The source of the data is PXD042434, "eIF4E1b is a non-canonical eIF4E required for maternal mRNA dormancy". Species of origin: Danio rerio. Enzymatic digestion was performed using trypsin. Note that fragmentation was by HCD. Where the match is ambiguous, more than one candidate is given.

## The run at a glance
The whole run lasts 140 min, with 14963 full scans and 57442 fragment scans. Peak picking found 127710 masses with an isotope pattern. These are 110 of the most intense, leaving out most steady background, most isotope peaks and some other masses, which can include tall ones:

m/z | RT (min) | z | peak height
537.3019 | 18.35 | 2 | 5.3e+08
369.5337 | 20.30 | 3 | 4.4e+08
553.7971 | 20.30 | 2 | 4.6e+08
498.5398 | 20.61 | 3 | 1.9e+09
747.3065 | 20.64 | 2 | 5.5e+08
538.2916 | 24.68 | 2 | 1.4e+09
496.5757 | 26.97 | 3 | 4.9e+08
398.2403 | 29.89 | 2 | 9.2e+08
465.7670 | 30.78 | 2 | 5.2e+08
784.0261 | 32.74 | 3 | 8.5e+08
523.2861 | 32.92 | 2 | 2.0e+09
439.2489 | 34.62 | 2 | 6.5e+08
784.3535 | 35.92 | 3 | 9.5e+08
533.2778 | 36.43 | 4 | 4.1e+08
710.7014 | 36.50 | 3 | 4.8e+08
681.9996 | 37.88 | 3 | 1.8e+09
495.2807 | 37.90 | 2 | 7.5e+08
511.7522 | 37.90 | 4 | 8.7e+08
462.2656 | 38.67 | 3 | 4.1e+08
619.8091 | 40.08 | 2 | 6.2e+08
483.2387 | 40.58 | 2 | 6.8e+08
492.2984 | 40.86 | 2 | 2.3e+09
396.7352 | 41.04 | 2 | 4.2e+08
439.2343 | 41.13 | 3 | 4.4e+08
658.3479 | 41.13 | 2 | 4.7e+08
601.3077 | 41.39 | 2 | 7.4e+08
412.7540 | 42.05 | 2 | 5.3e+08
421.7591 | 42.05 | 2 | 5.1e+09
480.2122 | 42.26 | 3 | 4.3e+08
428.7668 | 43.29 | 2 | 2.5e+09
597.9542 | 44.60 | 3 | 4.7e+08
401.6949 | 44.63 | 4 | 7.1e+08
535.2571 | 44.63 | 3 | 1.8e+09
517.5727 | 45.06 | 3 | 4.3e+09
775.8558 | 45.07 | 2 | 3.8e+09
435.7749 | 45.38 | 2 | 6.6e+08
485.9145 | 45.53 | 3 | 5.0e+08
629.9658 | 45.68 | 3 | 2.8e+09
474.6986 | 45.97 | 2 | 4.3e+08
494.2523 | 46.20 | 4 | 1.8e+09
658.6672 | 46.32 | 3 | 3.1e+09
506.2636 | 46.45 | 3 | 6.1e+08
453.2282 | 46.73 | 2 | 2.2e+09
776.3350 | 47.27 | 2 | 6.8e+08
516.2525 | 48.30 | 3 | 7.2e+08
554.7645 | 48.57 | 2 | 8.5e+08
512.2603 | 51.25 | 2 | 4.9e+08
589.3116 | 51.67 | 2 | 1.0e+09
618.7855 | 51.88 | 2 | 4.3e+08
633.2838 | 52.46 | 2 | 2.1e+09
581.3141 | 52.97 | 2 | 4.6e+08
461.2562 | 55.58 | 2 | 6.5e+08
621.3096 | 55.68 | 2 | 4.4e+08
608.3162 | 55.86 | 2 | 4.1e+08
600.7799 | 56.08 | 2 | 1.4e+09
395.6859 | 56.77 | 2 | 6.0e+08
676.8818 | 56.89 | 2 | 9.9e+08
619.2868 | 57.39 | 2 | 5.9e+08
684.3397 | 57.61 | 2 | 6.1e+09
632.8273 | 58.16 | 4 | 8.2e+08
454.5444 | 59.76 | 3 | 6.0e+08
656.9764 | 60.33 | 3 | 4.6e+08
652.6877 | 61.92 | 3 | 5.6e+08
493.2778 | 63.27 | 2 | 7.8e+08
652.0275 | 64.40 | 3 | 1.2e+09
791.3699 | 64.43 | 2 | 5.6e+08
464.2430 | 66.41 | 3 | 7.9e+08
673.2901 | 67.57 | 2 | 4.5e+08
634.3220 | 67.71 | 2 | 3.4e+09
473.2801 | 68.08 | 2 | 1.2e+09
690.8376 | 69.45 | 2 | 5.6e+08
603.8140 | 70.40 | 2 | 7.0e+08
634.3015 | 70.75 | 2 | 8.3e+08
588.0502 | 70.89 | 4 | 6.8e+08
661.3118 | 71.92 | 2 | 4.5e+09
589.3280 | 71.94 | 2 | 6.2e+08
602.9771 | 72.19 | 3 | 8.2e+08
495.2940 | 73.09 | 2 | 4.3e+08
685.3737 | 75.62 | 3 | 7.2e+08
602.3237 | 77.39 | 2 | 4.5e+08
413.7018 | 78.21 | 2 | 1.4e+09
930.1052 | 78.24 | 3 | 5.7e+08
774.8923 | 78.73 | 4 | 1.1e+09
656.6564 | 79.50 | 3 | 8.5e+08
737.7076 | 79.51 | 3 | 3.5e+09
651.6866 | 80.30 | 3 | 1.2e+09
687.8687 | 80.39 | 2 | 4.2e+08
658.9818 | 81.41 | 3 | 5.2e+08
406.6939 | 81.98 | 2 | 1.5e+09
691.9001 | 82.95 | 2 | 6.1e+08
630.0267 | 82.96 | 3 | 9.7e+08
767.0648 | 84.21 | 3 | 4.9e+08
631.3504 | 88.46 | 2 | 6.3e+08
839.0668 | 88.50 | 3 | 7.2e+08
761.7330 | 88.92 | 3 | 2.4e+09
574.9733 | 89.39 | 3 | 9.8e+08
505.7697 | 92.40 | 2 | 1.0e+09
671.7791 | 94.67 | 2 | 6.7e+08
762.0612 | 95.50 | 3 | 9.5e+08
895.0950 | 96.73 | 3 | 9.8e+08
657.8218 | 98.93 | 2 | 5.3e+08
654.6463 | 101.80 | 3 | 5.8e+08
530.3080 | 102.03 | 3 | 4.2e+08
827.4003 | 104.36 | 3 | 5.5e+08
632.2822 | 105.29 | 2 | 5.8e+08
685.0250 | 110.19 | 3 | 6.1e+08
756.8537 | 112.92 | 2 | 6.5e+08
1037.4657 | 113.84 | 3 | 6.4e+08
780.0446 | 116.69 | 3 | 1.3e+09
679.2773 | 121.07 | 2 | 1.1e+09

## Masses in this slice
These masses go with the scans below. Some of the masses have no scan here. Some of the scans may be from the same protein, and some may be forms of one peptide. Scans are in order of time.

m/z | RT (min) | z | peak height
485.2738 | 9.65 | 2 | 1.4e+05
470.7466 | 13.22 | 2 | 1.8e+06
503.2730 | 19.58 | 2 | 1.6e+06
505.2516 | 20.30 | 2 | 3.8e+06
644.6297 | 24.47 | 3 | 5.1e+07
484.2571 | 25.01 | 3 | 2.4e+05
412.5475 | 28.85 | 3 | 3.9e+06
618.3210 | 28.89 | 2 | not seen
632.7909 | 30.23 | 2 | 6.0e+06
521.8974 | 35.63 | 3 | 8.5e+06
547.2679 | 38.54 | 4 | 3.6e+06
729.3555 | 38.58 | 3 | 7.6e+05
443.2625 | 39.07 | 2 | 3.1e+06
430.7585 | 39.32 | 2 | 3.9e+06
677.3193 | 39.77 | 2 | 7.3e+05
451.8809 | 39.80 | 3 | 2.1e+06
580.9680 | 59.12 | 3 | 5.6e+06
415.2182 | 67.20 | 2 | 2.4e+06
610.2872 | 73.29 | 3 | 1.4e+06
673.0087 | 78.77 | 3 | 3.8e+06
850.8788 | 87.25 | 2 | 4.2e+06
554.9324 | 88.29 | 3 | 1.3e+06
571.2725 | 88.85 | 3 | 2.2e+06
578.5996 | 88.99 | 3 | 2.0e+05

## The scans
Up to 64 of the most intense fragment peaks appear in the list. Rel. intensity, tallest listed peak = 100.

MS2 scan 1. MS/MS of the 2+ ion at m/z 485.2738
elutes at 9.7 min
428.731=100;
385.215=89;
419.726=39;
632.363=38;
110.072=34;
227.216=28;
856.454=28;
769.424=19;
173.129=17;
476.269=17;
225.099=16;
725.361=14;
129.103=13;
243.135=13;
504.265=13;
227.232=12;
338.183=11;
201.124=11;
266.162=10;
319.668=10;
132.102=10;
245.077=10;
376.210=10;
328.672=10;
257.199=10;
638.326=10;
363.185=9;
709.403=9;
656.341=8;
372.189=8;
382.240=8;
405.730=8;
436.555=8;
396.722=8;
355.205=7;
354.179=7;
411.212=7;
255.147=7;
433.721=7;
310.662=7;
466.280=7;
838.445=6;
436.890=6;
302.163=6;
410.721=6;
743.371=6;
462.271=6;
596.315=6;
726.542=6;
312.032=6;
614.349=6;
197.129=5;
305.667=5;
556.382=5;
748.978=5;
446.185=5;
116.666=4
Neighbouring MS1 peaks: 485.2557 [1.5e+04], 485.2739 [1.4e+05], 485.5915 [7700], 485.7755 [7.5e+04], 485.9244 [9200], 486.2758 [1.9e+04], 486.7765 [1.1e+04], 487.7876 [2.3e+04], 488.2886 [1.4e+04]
Assigned peaks: 132.102 (y1 +L) | 504.265 (y4 +KDE) | 632.363 (y5 +K) | 769.424 (y6 +H) | 385.215 (y6 2+) | 856.454 (y7 +S) | 428.731 (y7 2+) | 201.124 (b2 +LS) | 338.183 (b3 +H) | 466.280 (b4 +K) | 709.403 (b6 +KD) | 355.205 (b6 2+) | 838.445 (b7 +E) | 419.726 (b7 2+) | 243.135 (y2-H2O) | 614.349 (y5-H2O) | 376.210 (y6-H2O 2+) | 410.721 (b7-H2O 2+) | 411.212 (b7-NH3 2+) | 173.129 (a2) | 476.269 (p-H2O 2+) | 225.099 (internal SH) | 245.077 (internal DE) | 257.199 (internal KK) | 266.162 (internal HK) | 110.072 (H immonium)
Peptide call: LSHKKDEL
Estimated probability: 99%

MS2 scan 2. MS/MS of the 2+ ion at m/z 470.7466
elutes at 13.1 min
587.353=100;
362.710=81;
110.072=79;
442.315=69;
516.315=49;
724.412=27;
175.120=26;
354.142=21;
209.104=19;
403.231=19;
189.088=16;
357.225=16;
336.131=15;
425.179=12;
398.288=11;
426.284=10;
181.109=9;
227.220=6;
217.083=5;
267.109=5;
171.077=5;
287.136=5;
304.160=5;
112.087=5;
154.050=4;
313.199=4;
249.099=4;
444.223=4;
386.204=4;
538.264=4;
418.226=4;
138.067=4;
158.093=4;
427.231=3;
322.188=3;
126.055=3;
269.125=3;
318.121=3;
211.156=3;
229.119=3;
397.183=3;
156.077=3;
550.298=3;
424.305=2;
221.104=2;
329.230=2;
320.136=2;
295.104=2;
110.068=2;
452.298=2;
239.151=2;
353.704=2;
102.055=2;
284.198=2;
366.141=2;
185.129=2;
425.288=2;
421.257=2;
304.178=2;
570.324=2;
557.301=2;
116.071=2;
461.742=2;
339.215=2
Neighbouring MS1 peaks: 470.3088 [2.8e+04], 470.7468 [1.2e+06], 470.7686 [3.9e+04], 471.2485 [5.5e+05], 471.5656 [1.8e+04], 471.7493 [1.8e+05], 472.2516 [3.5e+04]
Assigned peaks: 175.120 (y1 +R) | 304.160 (y2 +E) | 403.231 (y3 +V) | 516.315 (y4 +I) | 587.353 (y5 +A) | 724.412 (y6 +H) | 362.710 (y6 2+) | 427.231 (y7 2+ +E) | 217.083 (b2 +SE) | 354.142 (b3 +H) | 425.179 (b4 +A) | 538.264 (b5 +I) | 158.093 (y1-NH3) | 287.136 (y2-NH3) | 386.204 (y3-NH3) | 570.324 (y5-NH3) | 353.704 (y6-H2O 2+) | 418.226 (y7-H2O 2+) | 336.131 (b3-H2O) | 189.088 (a2) | 397.183 (a4) | 461.742 (p-H2O 2+) | 181.109 (internal HA-CO) | 185.129 (internal AI) | 209.104 (internal HA) | 229.119 (internal VE) | 249.099 (internal EH-H2O) | 267.109 (internal EH) | 284.198 (internal AIV) | 322.188 (internal HAI) | 421.257 (internal HAIV) | 102.055 (E immonium) | 110.072 (H immonium) | 112.087 (R-NH3 immonium)
Peptide call: SEHAIVER
Estimated probability: 99%

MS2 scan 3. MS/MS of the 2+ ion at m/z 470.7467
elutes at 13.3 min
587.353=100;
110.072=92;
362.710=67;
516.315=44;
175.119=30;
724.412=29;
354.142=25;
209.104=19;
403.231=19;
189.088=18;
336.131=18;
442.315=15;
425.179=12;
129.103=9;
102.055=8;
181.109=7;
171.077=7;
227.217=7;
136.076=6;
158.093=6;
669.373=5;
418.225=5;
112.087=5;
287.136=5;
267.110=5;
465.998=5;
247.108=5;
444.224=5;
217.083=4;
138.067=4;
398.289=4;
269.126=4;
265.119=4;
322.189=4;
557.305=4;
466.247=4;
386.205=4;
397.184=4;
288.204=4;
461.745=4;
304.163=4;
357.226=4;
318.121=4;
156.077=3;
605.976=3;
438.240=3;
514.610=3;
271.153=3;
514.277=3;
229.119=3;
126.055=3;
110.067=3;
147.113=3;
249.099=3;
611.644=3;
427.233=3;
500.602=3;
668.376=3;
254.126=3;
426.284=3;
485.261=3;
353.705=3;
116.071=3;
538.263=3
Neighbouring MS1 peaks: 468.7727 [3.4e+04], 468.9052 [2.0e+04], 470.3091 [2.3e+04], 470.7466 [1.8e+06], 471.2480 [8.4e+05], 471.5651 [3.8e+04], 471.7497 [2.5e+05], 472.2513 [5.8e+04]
Same precursor as scan 2 and at about the same time. Shared peaks include scan 2's y1, y2, y3, y4, y5, y6, y6 2+ and y7 2+.
Assigned peaks: 175.119 (y1 +R) | 304.163 (y2 +E) | 403.231 (y3 +V) | 516.315 (y4 +I) | 587.353 (y5 +A) | 724.412 (y6 +H) | 362.710 (y6 2+) | 427.233 (y7 2+ +E) | 217.083 (b2 +SE) | 354.142 (b3 +H) | 425.179 (b4 +A) | 538.263 (b5 +I) | 158.093 (y1-NH3) | 287.136 (y2-NH3) | 386.205 (y3-NH3) | 353.705 (y6-H2O 2+) | 418.225 (y7-H2O 2+) | 336.131 (b3-H2O) | 189.088 (a2) | 397.184 (a4) | 461.745 (p-H2O 2+) | 181.109 (internal HA-CO) | 209.104 (internal HA) | 229.119 (internal VE) | 249.099 (internal EH-H2O) | 267.110 (internal EH) | 322.189 (internal HAI) | 102.055 (E immonium) | 110.072 (H immonium) | 112.087 (R-NH3 immonium)
Peptide call: SEHAIVER
Estimated probability: 99%

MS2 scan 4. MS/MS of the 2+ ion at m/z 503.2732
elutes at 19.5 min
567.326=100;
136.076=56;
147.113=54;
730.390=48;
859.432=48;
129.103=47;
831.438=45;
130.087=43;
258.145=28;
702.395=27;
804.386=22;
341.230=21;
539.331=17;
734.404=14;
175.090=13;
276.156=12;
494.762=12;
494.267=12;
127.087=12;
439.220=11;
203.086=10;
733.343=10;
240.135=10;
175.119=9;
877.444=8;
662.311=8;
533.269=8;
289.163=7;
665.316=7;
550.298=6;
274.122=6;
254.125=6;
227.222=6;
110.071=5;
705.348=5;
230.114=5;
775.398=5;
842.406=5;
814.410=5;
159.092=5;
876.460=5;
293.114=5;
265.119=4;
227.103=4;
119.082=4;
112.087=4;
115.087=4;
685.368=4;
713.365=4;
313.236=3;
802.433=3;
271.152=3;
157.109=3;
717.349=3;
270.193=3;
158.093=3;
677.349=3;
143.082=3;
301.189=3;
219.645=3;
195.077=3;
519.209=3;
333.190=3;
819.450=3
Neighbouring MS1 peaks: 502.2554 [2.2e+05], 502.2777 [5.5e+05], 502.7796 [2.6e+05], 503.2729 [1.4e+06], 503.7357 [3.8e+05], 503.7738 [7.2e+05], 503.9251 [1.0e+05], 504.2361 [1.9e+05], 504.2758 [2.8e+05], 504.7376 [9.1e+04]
Assigned peaks: 147.113 (y1 +K) | 276.156 (y2 +E) | 439.220 (y3 +Y) | 665.316 (y5 +PE) | 270.193 (b2 +RL) | 341.230 (b3 +A) | 219.645 (b4 2+ +P) | 567.326 (b5 +E) | 730.390 (b6 +Y) | 859.432 (b7 +E) | 129.103 (y1-H2O) | 130.087 (y1-NH3) | 258.145 (y2-H2O) | 550.298 (b5-NH3) | 713.365 (b6-NH3) | 842.406 (b7-NH3) | 313.236 (a3) | 539.331 (a5) | 702.395 (a6) | 831.438 (a7) | 494.267 (p-H2O 2+) | 494.762 (p-NH3 2+) | 227.103 (internal PE) | 265.119 (internal EY-CO) | 293.114 (internal EY) | 519.209 (internal PEYE) | 112.087 (R-NH3 immonium) | 136.076 (Y immonium)
Peptide call: RLAPEYEK
Estimated probability: 99%

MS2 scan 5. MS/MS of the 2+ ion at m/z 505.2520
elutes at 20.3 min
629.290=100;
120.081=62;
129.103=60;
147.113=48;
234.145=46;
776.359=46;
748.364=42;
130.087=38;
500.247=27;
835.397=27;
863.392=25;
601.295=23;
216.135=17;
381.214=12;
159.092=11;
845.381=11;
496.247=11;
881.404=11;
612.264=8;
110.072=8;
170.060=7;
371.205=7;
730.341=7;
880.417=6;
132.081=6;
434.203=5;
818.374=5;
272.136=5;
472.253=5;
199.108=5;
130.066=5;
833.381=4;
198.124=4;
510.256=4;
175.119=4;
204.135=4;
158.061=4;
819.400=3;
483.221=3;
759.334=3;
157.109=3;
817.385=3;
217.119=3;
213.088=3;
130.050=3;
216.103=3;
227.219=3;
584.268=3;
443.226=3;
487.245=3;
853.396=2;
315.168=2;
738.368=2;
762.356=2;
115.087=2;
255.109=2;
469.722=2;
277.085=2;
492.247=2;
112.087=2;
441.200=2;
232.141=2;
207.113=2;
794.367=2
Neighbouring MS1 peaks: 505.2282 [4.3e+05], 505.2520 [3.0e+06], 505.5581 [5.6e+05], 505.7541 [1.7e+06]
Assigned peaks: 147.113 (y1 +K) | 234.145 (y2 +S) | 381.214 (y3 +F) | 510.256 (y4 +E) | 738.368 (y6 +VE) | 853.396 (y7 +D) | 272.136 (b2 +RD) | 371.205 (b3 +V) | 500.247 (b4 +E) | 629.290 (b5 +E) | 776.359 (b6 +F) | 863.392 (b7 +S) | 129.103 (y1-H2O) | 130.087 (y1-NH3) | 216.135 (y2-H2O) | 217.119 (y2-NH3) | 492.247 (y4-H2O) | 255.109 (b2-NH3) | 483.221 (b4-NH3) | 612.264 (b5-NH3) | 759.334 (b6-NH3) | 845.381 (b7-H2O) | 472.253 (a4) | 601.295 (a5) | 748.364 (a6) | 835.397 (a7) | 496.247 (p-H2O 2+) | 112.087 (R-NH3 immonium) | 120.081 (F immonium)
Peptide call: RDVEEFSK
Estimated probability: 99%

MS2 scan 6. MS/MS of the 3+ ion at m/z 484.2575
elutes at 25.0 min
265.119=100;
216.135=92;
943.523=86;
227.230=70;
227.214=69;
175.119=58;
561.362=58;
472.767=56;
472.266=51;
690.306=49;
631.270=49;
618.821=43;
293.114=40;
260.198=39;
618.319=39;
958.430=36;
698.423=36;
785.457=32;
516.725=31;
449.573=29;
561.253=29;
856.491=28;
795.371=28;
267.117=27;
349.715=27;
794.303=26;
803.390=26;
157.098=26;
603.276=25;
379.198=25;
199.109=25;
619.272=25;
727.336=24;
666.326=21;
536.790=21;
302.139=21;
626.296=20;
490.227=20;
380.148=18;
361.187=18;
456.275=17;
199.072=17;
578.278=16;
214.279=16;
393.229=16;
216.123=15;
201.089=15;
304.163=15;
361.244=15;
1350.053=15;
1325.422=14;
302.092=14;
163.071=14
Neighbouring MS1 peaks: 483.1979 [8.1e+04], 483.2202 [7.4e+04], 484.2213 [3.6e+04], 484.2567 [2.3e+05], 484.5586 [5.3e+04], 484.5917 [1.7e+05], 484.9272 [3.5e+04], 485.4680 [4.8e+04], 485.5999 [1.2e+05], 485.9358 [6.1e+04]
Assigned peaks: 260.198 (y2 +IK) | 361.244 (y3 +T) | 561.362 (y5 +SL) | 698.423 (y6 +H) | 349.715 (y6 2+) | 785.457 (y7 +S) | 393.229 (y7 2+) | 856.491 (y8 +A) | 943.523 (y9 +S) | 472.266 (y9 2+) | 536.790 (y10 2+ +E) | 618.319 (y11 2+ +Y) | 216.135 (b2 +SK) | 379.198 (b3 +Y) | 199.109 (b2-NH3) | 361.187 (b3-H2O) | 490.227 (b4-H2O) | 380.148 (internal YES) | 472.767 (y9 2+ iso1) | 618.821 (y11 2+ iso1)
Peptide call: SKYESASHSLTIK
Estimated probability: 99%

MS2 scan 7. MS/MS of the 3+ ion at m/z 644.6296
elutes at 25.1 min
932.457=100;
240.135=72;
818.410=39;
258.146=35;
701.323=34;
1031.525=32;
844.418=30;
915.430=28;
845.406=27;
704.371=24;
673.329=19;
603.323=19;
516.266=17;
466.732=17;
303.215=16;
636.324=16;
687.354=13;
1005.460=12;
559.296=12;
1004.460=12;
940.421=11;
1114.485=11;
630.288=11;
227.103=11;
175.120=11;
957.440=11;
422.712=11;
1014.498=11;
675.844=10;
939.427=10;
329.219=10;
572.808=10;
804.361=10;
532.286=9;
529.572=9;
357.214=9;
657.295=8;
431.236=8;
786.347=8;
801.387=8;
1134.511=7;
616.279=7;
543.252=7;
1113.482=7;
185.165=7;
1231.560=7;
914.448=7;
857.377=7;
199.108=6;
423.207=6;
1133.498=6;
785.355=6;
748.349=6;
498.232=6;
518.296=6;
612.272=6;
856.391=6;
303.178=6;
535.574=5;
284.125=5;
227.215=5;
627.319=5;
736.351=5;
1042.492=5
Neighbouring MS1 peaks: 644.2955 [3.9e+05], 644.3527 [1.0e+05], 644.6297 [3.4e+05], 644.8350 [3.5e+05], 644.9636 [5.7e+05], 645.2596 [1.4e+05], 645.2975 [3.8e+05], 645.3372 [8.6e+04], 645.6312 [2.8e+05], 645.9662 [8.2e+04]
Assigned peaks: -
Peptide call: no reliable match

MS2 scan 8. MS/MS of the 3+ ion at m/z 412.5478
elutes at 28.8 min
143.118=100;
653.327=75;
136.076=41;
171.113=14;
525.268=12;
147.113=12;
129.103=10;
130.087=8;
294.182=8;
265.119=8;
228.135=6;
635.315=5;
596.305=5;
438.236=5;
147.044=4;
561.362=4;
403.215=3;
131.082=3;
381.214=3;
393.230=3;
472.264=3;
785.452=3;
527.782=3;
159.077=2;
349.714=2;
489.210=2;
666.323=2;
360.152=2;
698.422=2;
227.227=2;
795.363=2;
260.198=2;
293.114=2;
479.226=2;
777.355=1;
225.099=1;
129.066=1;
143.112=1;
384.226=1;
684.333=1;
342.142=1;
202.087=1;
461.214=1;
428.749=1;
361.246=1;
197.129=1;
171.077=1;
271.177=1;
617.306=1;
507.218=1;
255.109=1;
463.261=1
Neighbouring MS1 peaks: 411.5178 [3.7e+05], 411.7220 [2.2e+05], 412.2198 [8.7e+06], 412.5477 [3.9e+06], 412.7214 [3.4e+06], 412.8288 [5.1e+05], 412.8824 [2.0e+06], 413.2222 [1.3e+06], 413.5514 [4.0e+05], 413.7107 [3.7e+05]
Compared with scan 6, this peptide measures about 215.13 Da lighter. Recurring here: scan 6's y2, y3, y5, y6, y6 2+, y7, y7 2+ and y9 2+.
Assigned peaks: 147.113 (y1 +K) | 260.198 (y2 +I) | 361.246 (y3 +T) | 561.362 (y5 +SL) | 698.422 (y6 +H) | 349.714 (y6 2+) | 785.452 (y7 +S) | 393.230 (y7 2+) | 428.749 (y8 2+ +A) | 472.264 (y9 2+ +S) | 293.114 (b2 +YE) | 129.103 (y1-H2O) | 130.087 (y1-NH3) | 384.226 (y7-H2O 2+) | 463.261 (y9-H2O 2+) | 527.782 (y10-H2O 2+) | 265.119 (a2) | 136.076 (Y immonium)
Peptide call: YESASHSLTIK
Estimated probability: 99%
Looks chimeric with: GIGASGSFK, 2+, precursor 412.22. Ions: 171.113 (b2) | 228.135 (b3) | 294.182 (y2) | 381.214 (y3) | 438.236 (y4) | 525.268 (y5) | 596.305 (y6) | 653.327 (y7)

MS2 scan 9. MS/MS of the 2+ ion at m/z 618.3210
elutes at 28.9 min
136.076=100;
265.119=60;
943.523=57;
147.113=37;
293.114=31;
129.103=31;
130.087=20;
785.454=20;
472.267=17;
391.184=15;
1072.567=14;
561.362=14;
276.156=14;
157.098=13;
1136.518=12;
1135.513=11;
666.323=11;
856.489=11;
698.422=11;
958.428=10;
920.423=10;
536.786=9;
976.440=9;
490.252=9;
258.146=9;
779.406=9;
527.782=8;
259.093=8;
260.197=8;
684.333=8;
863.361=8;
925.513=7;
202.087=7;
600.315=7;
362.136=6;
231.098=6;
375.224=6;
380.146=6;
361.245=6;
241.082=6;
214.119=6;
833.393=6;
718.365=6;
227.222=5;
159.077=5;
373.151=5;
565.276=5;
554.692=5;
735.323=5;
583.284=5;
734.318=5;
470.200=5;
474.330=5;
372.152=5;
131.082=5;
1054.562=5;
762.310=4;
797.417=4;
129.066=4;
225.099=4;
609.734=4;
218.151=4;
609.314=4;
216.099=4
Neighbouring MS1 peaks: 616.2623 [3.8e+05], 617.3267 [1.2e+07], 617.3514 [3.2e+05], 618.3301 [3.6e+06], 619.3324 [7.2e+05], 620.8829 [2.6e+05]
The same neutral mass as scan 8, at another charge and at about the same time. Shared peaks include scan 8's b2, y1, y2, y3, y5, y6, y7 and y9 2+.
Assigned peaks: 147.113 (y1 +K) | 260.197 (y2 +I) | 361.245 (y3 +T) | 474.330 (y4 +L) | 561.362 (y5 +S) | 698.422 (y6 +H) | 785.454 (y7 +S) | 856.489 (y8 +A) | 943.523 (y9 +S) | 472.267 (y9 2+) | 1072.567 (y10 +E) | 536.786 (y10 2+) | 293.114 (b2 +YE) | 380.146 (b3 +S) | 762.310 (b7) | 976.440 (b9 +LT) | 129.103 (y1-H2O) | 130.087 (y1-NH3) | 925.513 (y9-H2O) | 1054.562 (y10-H2O) | 527.782 (y10-H2O 2+) | 362.136 (b3-H2O) | 958.428 (b9-H2O) | 265.119 (a2) | 609.314 (p-H2O 2+) | 131.082 (internal SA-CO) | 159.077 (internal SA) | 225.099 (internal SH) | 136.076 (Y immonium)
Peptide call: YESASHSLTIK
Estimated probability: 99%

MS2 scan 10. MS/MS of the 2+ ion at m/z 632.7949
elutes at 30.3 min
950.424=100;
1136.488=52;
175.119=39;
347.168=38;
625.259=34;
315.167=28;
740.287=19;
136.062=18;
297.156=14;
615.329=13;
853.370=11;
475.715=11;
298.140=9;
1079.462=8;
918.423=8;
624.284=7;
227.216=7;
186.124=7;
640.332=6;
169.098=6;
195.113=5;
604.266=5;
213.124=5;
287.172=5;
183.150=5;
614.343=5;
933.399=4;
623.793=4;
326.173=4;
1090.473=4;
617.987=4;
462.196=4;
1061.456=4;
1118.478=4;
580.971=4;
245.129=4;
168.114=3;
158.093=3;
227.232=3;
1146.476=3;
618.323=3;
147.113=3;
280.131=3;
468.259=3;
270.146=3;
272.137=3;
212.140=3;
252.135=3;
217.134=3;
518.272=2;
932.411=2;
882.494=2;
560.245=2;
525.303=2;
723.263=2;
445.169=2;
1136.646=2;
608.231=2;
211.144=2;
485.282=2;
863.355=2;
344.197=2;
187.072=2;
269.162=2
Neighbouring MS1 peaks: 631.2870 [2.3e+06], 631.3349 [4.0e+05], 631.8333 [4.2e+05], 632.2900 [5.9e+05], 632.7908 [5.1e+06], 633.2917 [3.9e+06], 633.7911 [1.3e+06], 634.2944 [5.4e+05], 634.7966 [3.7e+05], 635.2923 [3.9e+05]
Assigned peaks: 175.119 (y1 +R) | 347.168 (y3 +GD) | 462.196 (y4 +D) | 625.259 (y5 +Y) | 740.287 (y6 +D) | 853.370 (y7 +L) | 950.424 (y8 +P) | 475.715 (y8 2+) | 1079.462 (y9 +E) | 1136.488 (y10 +G) | 186.124 (b2 +KG) | 315.167 (b3 +E) | 525.303 (b5 +PL) | 640.332 (b6 +D) | 918.423 (b8 +YD) | 1090.473 (b10 +GD) | 158.093 (y1-NH3) | 272.137 (y2-H2O) | 445.169 (y4-NH3) | 608.231 (y5-NH3) | 723.263 (y6-NH3) | 932.411 (y8-H2O) | 933.399 (y8-NH3) | 1061.456 (y9-H2O) | 1118.478 (y10-H2O) | 168.114 (b2-H2O) | 169.098 (b2-NH3) | 297.156 (b3-H2O) | 298.140 (b3-NH3) | 287.172 (a3) | 623.793 (p-H2O 2+) | 624.284 (p-NH3 2+) | 183.150 (internal PL-CO) | 187.072 (internal GE) | 211.144 (internal PL) | 326.173 (internal PLD) | 604.266 (internal PLDYD)
Peptide call: KGEPLDYDGDR
Estimated probability: 99%

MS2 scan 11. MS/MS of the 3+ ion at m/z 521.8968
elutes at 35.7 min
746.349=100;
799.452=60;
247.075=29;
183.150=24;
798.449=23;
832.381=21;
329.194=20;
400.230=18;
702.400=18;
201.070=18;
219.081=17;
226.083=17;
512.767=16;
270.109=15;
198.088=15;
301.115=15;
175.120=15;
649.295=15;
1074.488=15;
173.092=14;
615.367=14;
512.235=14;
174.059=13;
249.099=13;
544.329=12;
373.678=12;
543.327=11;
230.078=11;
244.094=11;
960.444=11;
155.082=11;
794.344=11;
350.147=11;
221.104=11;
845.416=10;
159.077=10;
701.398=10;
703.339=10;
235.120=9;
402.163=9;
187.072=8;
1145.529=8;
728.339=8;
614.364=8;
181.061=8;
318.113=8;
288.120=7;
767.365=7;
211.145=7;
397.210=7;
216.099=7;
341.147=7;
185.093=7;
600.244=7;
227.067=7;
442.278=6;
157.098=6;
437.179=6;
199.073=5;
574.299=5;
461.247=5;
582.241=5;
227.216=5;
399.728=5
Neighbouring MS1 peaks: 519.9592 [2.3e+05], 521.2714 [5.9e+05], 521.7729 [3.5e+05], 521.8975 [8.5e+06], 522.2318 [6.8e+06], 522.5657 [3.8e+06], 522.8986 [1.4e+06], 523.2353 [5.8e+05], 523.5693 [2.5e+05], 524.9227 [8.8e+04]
Assigned peaks: 397.210 (y3 +SYK) | 512.235 (y4 +D) | 649.295 (y5 +H) | 746.349 (y6 +P) | 373.678 (y6 2+) | 845.416 (y7 +V) | 960.444 (y8 +D) | 1074.488 (y9 +N) | 1145.529 (y10 +A) | 247.075 (b2 +MD) | 318.113 (b3 +A) | 728.339 (y6-H2O) | 219.081 (a2) | 270.109 (internal DAT-H2O) | 288.120 (internal DAT) | 301.115 (internal AND) | 350.147 (internal PHD) | 402.163 (internal TAND) | 437.179 (internal PHDS) | 600.244 (internal PHDSY)
Peptide call: MDATANDVPHDSYK
Estimated probability: 99%
Looks chimeric with: QDPSATLPGR, 2+, precursor 521.27. Ions: 175.120 (y1) | 244.094 (b2) | 329.194 (y3) | 341.147 (b3) | 442.278 (y4) | 543.327 (y5) | 614.364 (y6) | 701.398 (y7) | 798.449 (y8)

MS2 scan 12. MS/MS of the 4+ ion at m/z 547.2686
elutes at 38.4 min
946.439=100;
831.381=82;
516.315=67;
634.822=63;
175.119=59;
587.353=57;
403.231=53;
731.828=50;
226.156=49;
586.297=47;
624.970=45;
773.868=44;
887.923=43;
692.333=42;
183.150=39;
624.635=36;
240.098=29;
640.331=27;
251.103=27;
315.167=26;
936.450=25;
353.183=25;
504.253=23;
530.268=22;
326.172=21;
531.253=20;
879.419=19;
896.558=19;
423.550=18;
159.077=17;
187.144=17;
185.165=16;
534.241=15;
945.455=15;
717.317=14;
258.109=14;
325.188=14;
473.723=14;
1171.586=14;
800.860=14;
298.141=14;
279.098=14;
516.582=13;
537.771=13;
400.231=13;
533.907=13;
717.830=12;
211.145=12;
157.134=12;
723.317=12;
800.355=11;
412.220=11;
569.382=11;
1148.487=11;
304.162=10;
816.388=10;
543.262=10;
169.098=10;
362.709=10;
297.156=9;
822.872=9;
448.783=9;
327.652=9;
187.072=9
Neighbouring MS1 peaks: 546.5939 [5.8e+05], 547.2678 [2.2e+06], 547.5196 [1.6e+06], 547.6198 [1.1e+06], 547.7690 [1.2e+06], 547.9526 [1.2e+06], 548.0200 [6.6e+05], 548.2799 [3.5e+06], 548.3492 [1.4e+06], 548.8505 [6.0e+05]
Against scan 10, this peptide measures about 921.47 Da heavier. The peaks in common include that scan's b3, b6 and y1. Moved by the same mass, divided by the ion's charge: that scan's y8 2+ to 936.450 (y16 2+ here).
Assigned peaks: 175.119 (y1 +R) | 304.162 (y2 +E) | 403.231 (y3 +V) | 516.315 (y4 +I) | 587.353 (y5 +A) | 362.709 (y6 2+ +H) | 634.822 (y11 2+) | 423.550 (y11 3+) | 692.333 (y12 2+ +D) | 773.868 (y13 2+ +Y) | 831.381 (y14 2+ +D) | 887.923 (y15 2+ +L) | 936.450 (y16 2+ +P) | 624.635 (y16 3+) | 315.167 (b3 +KGE) | 412.220 (b4 +P) | 640.331 (b6 +LD) | 731.828 (b13 2+) | 800.355 (b14 2+ +H) | 533.907 (b14 3+) | 822.872 (y14-NH3 2+) | 169.098 (b2-NH3) | 297.156 (b3-H2O) | 298.141 (b3-NH3) | 723.317 (b13-NH3 2+) | 159.077 (internal GE-CO) | 183.150 (internal PL-CO) | 187.072 (internal GE) | 211.145 (internal PL) | 251.103 (internal DY-CO) | 279.098 (internal DY) | 326.172 (internal PLD) | 534.241 (b14 3+ iso1) | 624.970 (y16 3+ iso1) | 800.860 (b14 2+ iso1)
Peptide call: KGEPLDYDGDRSEHAIVER
Estimated probability: 99%

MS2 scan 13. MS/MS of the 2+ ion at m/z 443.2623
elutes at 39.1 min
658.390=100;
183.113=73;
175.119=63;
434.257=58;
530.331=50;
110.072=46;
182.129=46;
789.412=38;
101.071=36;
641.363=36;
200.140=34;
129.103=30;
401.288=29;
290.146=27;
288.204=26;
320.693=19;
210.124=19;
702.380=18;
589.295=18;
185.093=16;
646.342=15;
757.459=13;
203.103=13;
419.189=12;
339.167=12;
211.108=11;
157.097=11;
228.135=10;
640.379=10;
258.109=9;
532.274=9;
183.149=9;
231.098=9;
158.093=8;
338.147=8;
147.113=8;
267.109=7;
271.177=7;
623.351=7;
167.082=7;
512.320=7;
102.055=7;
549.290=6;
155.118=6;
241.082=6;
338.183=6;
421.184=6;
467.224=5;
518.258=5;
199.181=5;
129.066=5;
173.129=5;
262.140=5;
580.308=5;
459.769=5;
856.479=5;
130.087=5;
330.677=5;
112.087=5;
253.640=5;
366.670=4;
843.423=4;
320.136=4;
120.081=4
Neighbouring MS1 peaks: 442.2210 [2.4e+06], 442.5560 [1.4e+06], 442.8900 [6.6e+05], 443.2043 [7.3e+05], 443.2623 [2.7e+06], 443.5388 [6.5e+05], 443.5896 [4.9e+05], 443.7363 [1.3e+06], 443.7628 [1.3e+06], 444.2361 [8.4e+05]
Assigned peaks: 175.119 (y1 +R) | 288.204 (y2 +L) | 401.288 (y3 +L) | 530.331 (y4 +E) | 658.390 (y5 +Q) | 757.459 (y6 +V) | 228.135 (b2 +QV) | 158.093 (y1-NH3) | 271.177 (y2-NH3) | 512.320 (y4-H2O) | 640.379 (y5-H2O) | 641.363 (y5-NH3) | 320.693 (y5-H2O 2+) | 210.124 (b2-H2O) | 211.108 (b2-NH3) | 338.183 (b3-H2O) | 339.167 (b3-NH3) | 467.224 (b4-H2O) | 580.308 (b5-H2O) | 101.071 (a1) | 200.140 (a2) | 434.257 (p-H2O 2+) | 258.109 (internal QE) | 102.055 (E immonium) | 112.087 (R-NH3 immonium)
Peptide call: QVQELLR
Estimated probability: 98%

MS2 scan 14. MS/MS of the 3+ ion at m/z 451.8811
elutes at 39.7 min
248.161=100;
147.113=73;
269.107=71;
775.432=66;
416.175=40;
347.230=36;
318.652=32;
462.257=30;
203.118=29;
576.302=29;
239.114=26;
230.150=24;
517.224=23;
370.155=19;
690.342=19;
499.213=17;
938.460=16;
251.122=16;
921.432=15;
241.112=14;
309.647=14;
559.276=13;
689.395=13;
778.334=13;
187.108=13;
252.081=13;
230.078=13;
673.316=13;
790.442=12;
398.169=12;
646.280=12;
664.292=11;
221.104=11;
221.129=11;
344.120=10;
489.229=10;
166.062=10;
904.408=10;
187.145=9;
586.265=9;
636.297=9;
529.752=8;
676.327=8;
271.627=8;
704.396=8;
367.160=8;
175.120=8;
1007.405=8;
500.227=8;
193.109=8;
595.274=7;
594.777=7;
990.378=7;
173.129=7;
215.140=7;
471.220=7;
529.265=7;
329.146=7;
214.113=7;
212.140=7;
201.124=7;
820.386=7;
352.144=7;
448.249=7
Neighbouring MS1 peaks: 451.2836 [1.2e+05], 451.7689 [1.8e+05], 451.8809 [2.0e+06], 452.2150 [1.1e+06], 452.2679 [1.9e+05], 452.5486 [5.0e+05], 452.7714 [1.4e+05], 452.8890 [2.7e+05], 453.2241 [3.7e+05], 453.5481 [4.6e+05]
Assigned peaks: 147.113 (y1 +K) | 248.161 (y2 +T) | 347.230 (y3 +V) | 462.257 (y4 +D) | 576.302 (y5 +N) | 690.342 (y6 +N) | 938.460 (y8 +TF) | 416.175 (b3 +FMH) | 517.224 (b4 +T) | 664.292 (b5 +F) | 778.334 (b6 +N) | 1007.405 (b8 +ND) | 230.150 (y2-H2O) | 559.276 (y5-NH3) | 673.316 (y6-NH3) | 820.386 (y7-NH3) | 921.432 (y8-NH3) | 529.752 (y9-NH3 2+) | 594.777 (y10-H2O 2+) | 595.274 (y10-NH3 2+) | 398.169 (b3-H2O) | 499.213 (b4-H2O) | 646.280 (b5-H2O) | 990.378 (b8-NH3) | 251.122 (a2) | 489.229 (a4) | 636.297 (a5) | 173.129 (internal VT-CO) | 201.124 (internal VT) | 221.104 (internal HT-H2O) | 230.078 (internal ND) | 239.114 (internal HT) | 241.112 (internal MH-CO) | 269.107 (internal MH) | 329.146 (internal NDV) | 344.120 (internal NND) | 352.144 (internal MHT-H2O) | 370.155 (internal MHT) | 500.227 (internal HTFN)
Peptide call: FMHTFNNDVTK
Estimated probability: 99%

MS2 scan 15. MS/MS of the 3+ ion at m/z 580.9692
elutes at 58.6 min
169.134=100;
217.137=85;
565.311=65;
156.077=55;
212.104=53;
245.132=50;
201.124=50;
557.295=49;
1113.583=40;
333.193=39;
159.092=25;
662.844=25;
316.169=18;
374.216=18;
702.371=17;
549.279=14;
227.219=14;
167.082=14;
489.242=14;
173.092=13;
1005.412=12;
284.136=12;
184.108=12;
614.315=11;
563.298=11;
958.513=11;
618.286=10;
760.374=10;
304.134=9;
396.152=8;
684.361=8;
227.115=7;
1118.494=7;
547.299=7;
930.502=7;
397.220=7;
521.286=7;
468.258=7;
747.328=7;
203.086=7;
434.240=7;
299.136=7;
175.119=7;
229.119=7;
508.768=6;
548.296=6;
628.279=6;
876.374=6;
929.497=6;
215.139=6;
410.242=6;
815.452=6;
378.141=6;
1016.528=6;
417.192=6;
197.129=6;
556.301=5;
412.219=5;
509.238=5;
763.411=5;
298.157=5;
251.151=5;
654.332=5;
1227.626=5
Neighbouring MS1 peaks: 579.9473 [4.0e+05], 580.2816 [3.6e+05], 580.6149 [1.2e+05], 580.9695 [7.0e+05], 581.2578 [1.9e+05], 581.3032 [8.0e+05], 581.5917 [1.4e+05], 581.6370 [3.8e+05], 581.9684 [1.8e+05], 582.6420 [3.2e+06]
Assigned peaks: -
Peptide call: unknown

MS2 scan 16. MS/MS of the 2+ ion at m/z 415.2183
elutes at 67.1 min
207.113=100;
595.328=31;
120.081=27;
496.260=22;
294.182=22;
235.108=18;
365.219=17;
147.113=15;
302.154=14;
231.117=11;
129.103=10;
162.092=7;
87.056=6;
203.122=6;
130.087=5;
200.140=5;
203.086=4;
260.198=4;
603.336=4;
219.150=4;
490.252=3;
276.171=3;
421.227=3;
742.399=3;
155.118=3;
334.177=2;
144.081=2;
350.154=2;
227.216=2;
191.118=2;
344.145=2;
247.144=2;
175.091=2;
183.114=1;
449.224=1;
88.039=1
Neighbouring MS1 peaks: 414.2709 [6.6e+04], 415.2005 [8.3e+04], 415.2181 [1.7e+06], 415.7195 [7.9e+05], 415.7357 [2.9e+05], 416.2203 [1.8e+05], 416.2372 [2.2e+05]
Assigned peaks: 147.113 (y1 +K) | 294.182 (y2 +F) | 365.219 (y3 +A) | 496.260 (y4 +M) | 595.328 (y5 +V) | 742.399 (y6 +F) | 235.108 (b2 +SF) | 334.177 (b3 +V) | 129.103 (y1-H2O) | 130.087 (y1-NH3) | 276.171 (y2-H2O) | 207.113 (a2) | 175.091 (internal MA-CO) | 203.086 (internal MA) | 203.122 (internal VM-CO) | 219.150 (internal FV-CO) | 231.117 (internal VM) | 247.144 (internal FV) | 302.154 (internal VMA) | 350.154 (internal MAF) | 449.224 (internal FVMA) | 120.081 (F immonium)
Peptide call: SFVMAFK
Estimated probability: 99%

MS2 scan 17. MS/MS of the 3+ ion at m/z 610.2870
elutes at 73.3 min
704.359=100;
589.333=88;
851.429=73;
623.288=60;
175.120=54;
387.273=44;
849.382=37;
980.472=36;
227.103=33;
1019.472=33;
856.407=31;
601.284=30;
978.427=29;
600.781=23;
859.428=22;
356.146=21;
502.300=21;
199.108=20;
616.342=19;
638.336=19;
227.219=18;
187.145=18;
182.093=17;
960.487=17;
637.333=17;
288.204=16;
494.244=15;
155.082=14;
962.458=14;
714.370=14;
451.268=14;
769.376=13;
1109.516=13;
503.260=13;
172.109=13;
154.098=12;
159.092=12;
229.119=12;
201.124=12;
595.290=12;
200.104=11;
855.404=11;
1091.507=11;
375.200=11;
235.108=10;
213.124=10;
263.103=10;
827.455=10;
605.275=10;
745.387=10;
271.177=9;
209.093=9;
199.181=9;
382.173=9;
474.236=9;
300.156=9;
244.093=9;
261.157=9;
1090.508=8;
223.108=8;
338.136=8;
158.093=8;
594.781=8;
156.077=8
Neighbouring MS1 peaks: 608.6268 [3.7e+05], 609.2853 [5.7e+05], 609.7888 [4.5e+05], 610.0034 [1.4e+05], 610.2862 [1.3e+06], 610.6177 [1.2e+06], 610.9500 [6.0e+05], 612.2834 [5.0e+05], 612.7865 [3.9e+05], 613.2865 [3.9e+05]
Assigned peaks: 175.120 (y1 +R) | 288.204 (y2 +L) | 387.273 (y3 +V) | 502.300 (y4 +D) | 589.333 (y5 +S) | 704.359 (y6 +D) | 851.429 (y7 +F) | 980.472 (y8 +E) | 1109.516 (y9 +E) | 494.244 (b4) | 623.288 (b5 +E) | 849.382 (b7 +PE) | 978.427 (b8 +E) | 158.093 (y1-NH3) | 271.177 (y2-NH3) | 962.458 (y8-H2O) | 1091.507 (y9-H2O) | 594.781 (y10-H2O 2+) | 605.275 (b5-H2O) | 595.290 (a5) | 199.108 (internal EP-CO) | 209.093 (internal EP-H2O) | 227.103 (internal EP) | 235.108 (internal YA) | 263.103 (internal FD) | 338.136 (internal EPE-H2O) | 356.146 (internal EPE)
Peptide call: KYAMEPEEFDSDVLR
Estimated probability: 99%
Looks chimeric with: SAQQVDQLTNELQAER, 3+, precursor 610.64. Ions: 375.200 (y3) | 503.260 (y4) | 616.342 (y5) | 745.387 (y6) | 859.428 (y7)

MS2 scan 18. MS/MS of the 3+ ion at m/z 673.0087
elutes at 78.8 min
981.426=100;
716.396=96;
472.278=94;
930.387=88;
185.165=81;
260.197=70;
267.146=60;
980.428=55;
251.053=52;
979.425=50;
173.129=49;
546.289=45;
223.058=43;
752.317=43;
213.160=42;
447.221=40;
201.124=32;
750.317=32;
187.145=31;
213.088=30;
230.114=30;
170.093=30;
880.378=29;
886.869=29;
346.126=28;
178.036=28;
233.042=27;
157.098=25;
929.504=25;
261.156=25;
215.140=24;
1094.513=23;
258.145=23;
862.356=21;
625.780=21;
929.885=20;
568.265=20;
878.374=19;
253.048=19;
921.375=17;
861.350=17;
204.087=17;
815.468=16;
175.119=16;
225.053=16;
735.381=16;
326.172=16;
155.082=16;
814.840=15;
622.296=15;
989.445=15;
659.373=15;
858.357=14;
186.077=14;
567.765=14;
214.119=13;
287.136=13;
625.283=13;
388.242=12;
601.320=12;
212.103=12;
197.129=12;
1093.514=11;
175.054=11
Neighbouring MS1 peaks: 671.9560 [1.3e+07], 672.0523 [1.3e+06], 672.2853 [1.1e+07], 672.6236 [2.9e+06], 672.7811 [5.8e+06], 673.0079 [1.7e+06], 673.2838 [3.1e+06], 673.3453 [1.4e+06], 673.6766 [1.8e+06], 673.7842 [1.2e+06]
Assigned peaks: 261.156 (y3 +GGK) | 447.221 (y5 +GE) | 546.289 (y6 +V) | 659.373 (y7 +I) | 716.396 (y8 +G) | 815.468 (y9 +V) | 929.504 (y10 +N) | 201.124 (b2 +SL) | 258.145 (b3 +G) | 989.445 (b10) | 173.129 (a2)
Peptide call: SLGLSESGEEVNVGIVGEGGK
Estimated probability: 99%

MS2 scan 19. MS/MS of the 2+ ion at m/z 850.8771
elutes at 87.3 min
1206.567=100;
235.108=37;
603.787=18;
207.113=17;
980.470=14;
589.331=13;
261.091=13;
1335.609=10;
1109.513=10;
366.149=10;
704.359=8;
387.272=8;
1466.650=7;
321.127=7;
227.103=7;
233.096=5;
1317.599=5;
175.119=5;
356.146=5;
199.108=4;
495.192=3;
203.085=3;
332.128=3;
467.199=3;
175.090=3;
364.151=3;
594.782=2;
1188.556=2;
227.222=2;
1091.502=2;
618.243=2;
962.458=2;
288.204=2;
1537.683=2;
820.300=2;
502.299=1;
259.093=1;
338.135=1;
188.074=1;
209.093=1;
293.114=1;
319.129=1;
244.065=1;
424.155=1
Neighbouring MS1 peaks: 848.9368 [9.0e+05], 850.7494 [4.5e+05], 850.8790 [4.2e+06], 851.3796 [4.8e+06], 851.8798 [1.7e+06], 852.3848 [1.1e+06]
Compared with scan 17, this peptide measures about 128.10 Da lighter. Recurring here: scan 17's y1, y2, y3, y4, y5, y6, y8 and y9. Shifted by that mass: scan 17's b4 to 366.149 (b3 here), b5 to 495.192 (b4 here).
Assigned peaks: 175.119 (y1 +R) | 288.204 (y2 +L) | 387.272 (y3 +V) | 502.299 (y4 +D) | 589.331 (y5 +S) | 704.359 (y6 +D) | 980.470 (y8 +EF) | 1109.513 (y9 +E) | 1206.567 (y10 +P) | 603.787 (y10 2+) | 1335.609 (y11 +E) | 1466.650 (y12 +M) | 1537.683 (y13 +A) | 235.108 (b2 +YA) | 366.149 (b3 +M) | 495.192 (b4 +E) | 962.458 (y8-H2O) | 1091.502 (y9-H2O) | 1188.556 (y10-H2O) | 594.782 (y10-H2O 2+) | 1317.599 (y11-H2O) | 207.113 (a2) | 467.199 (a4) | 175.090 (internal AM-CO) | 199.108 (internal EP-CO) | 203.085 (internal AM) | 209.093 (internal EP-H2O) | 227.103 (internal EP) | 233.096 (internal ME-CO) | 259.093 (internal EE) | 261.091 (internal ME) | 332.128 (internal AME) | 338.135 (internal EPE-H2O) | 356.146 (internal EPE) | 618.243 (internal PEEFD)
Peptide call: YAMEPEEFDSDVLR
Estimated probability: 99%

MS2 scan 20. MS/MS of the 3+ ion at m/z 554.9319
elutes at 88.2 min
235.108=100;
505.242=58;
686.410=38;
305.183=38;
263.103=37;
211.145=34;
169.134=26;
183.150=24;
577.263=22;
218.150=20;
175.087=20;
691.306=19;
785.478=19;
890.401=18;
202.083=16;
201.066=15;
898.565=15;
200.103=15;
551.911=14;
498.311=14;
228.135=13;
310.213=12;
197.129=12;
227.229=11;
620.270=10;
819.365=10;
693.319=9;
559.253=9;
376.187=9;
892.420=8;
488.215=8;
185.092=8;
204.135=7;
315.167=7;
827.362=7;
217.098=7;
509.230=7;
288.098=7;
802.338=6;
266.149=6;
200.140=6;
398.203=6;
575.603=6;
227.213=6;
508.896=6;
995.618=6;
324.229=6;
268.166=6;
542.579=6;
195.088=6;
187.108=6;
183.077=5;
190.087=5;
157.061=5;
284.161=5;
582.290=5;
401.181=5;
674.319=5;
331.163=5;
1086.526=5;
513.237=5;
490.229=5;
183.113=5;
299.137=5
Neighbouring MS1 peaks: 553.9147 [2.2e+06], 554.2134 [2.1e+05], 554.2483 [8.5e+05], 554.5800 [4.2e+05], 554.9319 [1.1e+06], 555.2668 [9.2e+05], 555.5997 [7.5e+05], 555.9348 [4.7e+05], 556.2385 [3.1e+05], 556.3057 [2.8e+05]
Assigned peaks: -
Peptide call: unassigned

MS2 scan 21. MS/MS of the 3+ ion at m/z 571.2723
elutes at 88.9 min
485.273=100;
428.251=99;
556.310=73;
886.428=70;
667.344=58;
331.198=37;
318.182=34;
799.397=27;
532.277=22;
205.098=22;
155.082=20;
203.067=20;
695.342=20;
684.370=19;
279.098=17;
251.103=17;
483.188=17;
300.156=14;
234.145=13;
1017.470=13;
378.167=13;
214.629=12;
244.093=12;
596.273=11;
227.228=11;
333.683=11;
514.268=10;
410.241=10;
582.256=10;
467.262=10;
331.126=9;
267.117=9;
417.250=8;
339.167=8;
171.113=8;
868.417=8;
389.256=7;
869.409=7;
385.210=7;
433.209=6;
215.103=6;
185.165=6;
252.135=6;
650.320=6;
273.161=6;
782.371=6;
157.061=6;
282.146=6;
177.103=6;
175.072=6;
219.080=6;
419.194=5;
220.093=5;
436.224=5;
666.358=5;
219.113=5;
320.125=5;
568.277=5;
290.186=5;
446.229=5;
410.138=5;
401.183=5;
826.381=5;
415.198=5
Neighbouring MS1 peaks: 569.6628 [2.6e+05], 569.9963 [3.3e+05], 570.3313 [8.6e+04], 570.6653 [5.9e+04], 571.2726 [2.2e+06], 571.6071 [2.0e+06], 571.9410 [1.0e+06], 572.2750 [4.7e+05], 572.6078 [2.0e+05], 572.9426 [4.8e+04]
Assigned peaks: 234.145 (y2 +SK) | 331.198 (y3 +P) | 428.251 (y4 +P) | 214.629 (y4 2+) | 485.273 (y5 +G) | 556.310 (y6 +A) | 684.370 (y7 +Q) | 799.397 (y8 +D) | 886.428 (y9 +S) | 1017.470 (y10 +M) | 205.098 (b2 +FG) | 318.182 (b3 +I) | 417.250 (b4 +V) | 532.277 (b5 +D) | 695.342 (b6 +Y) | 826.381 (b7 +M) | 410.241 (y4-H2O) | 467.262 (y5-H2O) | 666.358 (y7-H2O) | 667.344 (y7-NH3) | 333.683 (y7-H2O 2+) | 782.371 (y8-NH3) | 868.417 (y9-H2O) | 869.409 (y9-NH3) | 582.256 (y11-NH3 2+) | 514.268 (b5-H2O) | 177.103 (a2) | 290.186 (a3) | 389.256 (a4) | 155.082 (internal GP) | 171.113 (internal GI) | 175.072 (internal SD-CO) | 203.067 (internal SD) | 215.103 (internal VD) | 219.080 (internal MS) | 244.093 (internal DQ) | 251.103 (internal DY-CO) | 252.135 (internal GPP) | 279.098 (internal DY) | 282.146 (internal PPS) | 331.126 (internal SDQ) | 339.167 (internal GPPS) | 378.167 (internal VDY) | 385.210 (internal GIVD) | 410.138 (internal DYM)
Peptide call: FGIVDYMSDQAGPPSK
Estimated probability: 99%

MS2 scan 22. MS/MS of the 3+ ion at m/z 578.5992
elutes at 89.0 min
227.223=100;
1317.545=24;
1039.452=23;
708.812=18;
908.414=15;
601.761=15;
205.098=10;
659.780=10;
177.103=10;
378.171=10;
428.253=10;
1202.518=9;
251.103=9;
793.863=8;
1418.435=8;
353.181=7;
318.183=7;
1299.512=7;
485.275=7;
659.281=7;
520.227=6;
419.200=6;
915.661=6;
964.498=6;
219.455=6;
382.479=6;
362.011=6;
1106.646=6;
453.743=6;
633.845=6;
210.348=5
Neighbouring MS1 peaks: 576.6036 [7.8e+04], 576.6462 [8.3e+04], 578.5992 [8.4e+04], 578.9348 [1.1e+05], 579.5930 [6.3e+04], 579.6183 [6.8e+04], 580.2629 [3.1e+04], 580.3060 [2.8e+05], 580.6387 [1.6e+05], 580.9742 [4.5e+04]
Compared with scan 21, this peptide measures about 21.98 Da heavier. Recurring here: that scan's b2, b3, y4 and y5. Shifted by that mass: that scan's y9 to 908.414, y10 to 1039.452.
Assigned peaks: 428.253 (y4) | 485.275 (y5 +G) | 908.414 (y9) | 1039.452 (y10 +M) | 520.227 (y10 2+) | 1202.518 (y11 +Y) | 601.761 (y11 2+) | 1317.545 (y12 +D) | 659.281 (y12 2+) | 708.812 (y13 2+ +V) | 793.863 (y15 2+ +GI) | 205.098 (b2 +FG) | 318.183 (b3 +I) | 177.103 (a2) | 378.171 (internal VDY) | 659.780 (y12 2+ iso1)
Peptide call: FGIVDYMSDQAGPPSK with a sodium ion in place of a proton (+21.982 Da); the site is not settled
Estimated probability: 90%

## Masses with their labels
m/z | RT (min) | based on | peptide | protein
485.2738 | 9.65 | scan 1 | LSHKKDEL | pdia4
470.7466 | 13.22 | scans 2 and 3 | SEHAIVER | pdia4
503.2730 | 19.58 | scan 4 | RLAPEYEK | pdia4
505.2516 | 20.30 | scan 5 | RDVEEFSK | pdia4
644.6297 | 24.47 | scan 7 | unassigned | -
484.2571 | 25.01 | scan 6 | SKYESASHSLTIK | pdia4
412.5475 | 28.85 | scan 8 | YESASHSLTIK | pdia4
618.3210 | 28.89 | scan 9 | YESASHSLTIK | pdia4
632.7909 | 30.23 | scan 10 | KGEPLDYDGDR | pdia4
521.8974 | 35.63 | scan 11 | MDATANDVPHDSYK | pdia4
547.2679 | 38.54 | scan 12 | KGEPLDYDGDRSEHAIVER | pdia4
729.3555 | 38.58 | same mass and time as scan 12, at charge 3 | KGEPLDYDGDRSEHAIVER | pdia4
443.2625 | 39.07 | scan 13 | QVQELLR | pdia4
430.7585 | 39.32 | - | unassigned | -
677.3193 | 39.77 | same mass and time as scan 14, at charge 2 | FMHTFNNDVTK | pdia4
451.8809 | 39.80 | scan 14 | FMHTFNNDVTK | pdia4
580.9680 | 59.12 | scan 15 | unassigned | -
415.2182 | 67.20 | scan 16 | SFVMAFK | pdia4
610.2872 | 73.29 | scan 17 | KYAMEPEEFDSDVLR | pdia4
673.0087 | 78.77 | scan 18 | SLGLSESGEEVNVGIVGEGGK | pdia4
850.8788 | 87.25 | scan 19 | YAMEPEEFDSDVLR | pdia4
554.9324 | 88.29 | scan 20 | unassigned | -
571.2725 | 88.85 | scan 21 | FGIVDYMSDQAGPPSK | pdia4
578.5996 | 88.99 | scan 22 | FGIVDYMSDQAGPPSK with a sodium ion in place of a proton (+21.982 Da); the site is not settled | pdia4

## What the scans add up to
- Scans 1, 2, 3, 4, 5, 6, 8, 9, 10, 11, 12, 13, 14, 16, 17, 18, 19, 21 and 22: 16 peptides of Protein disulfide-isomerase A4 (pdia4, Q1ECX9). These scans cover residues 142-160, 208-215, 270-285, 292-298, 333-343, 362-374, 461-503, 580-593, 619-626 and 635-642 of its 642 residues.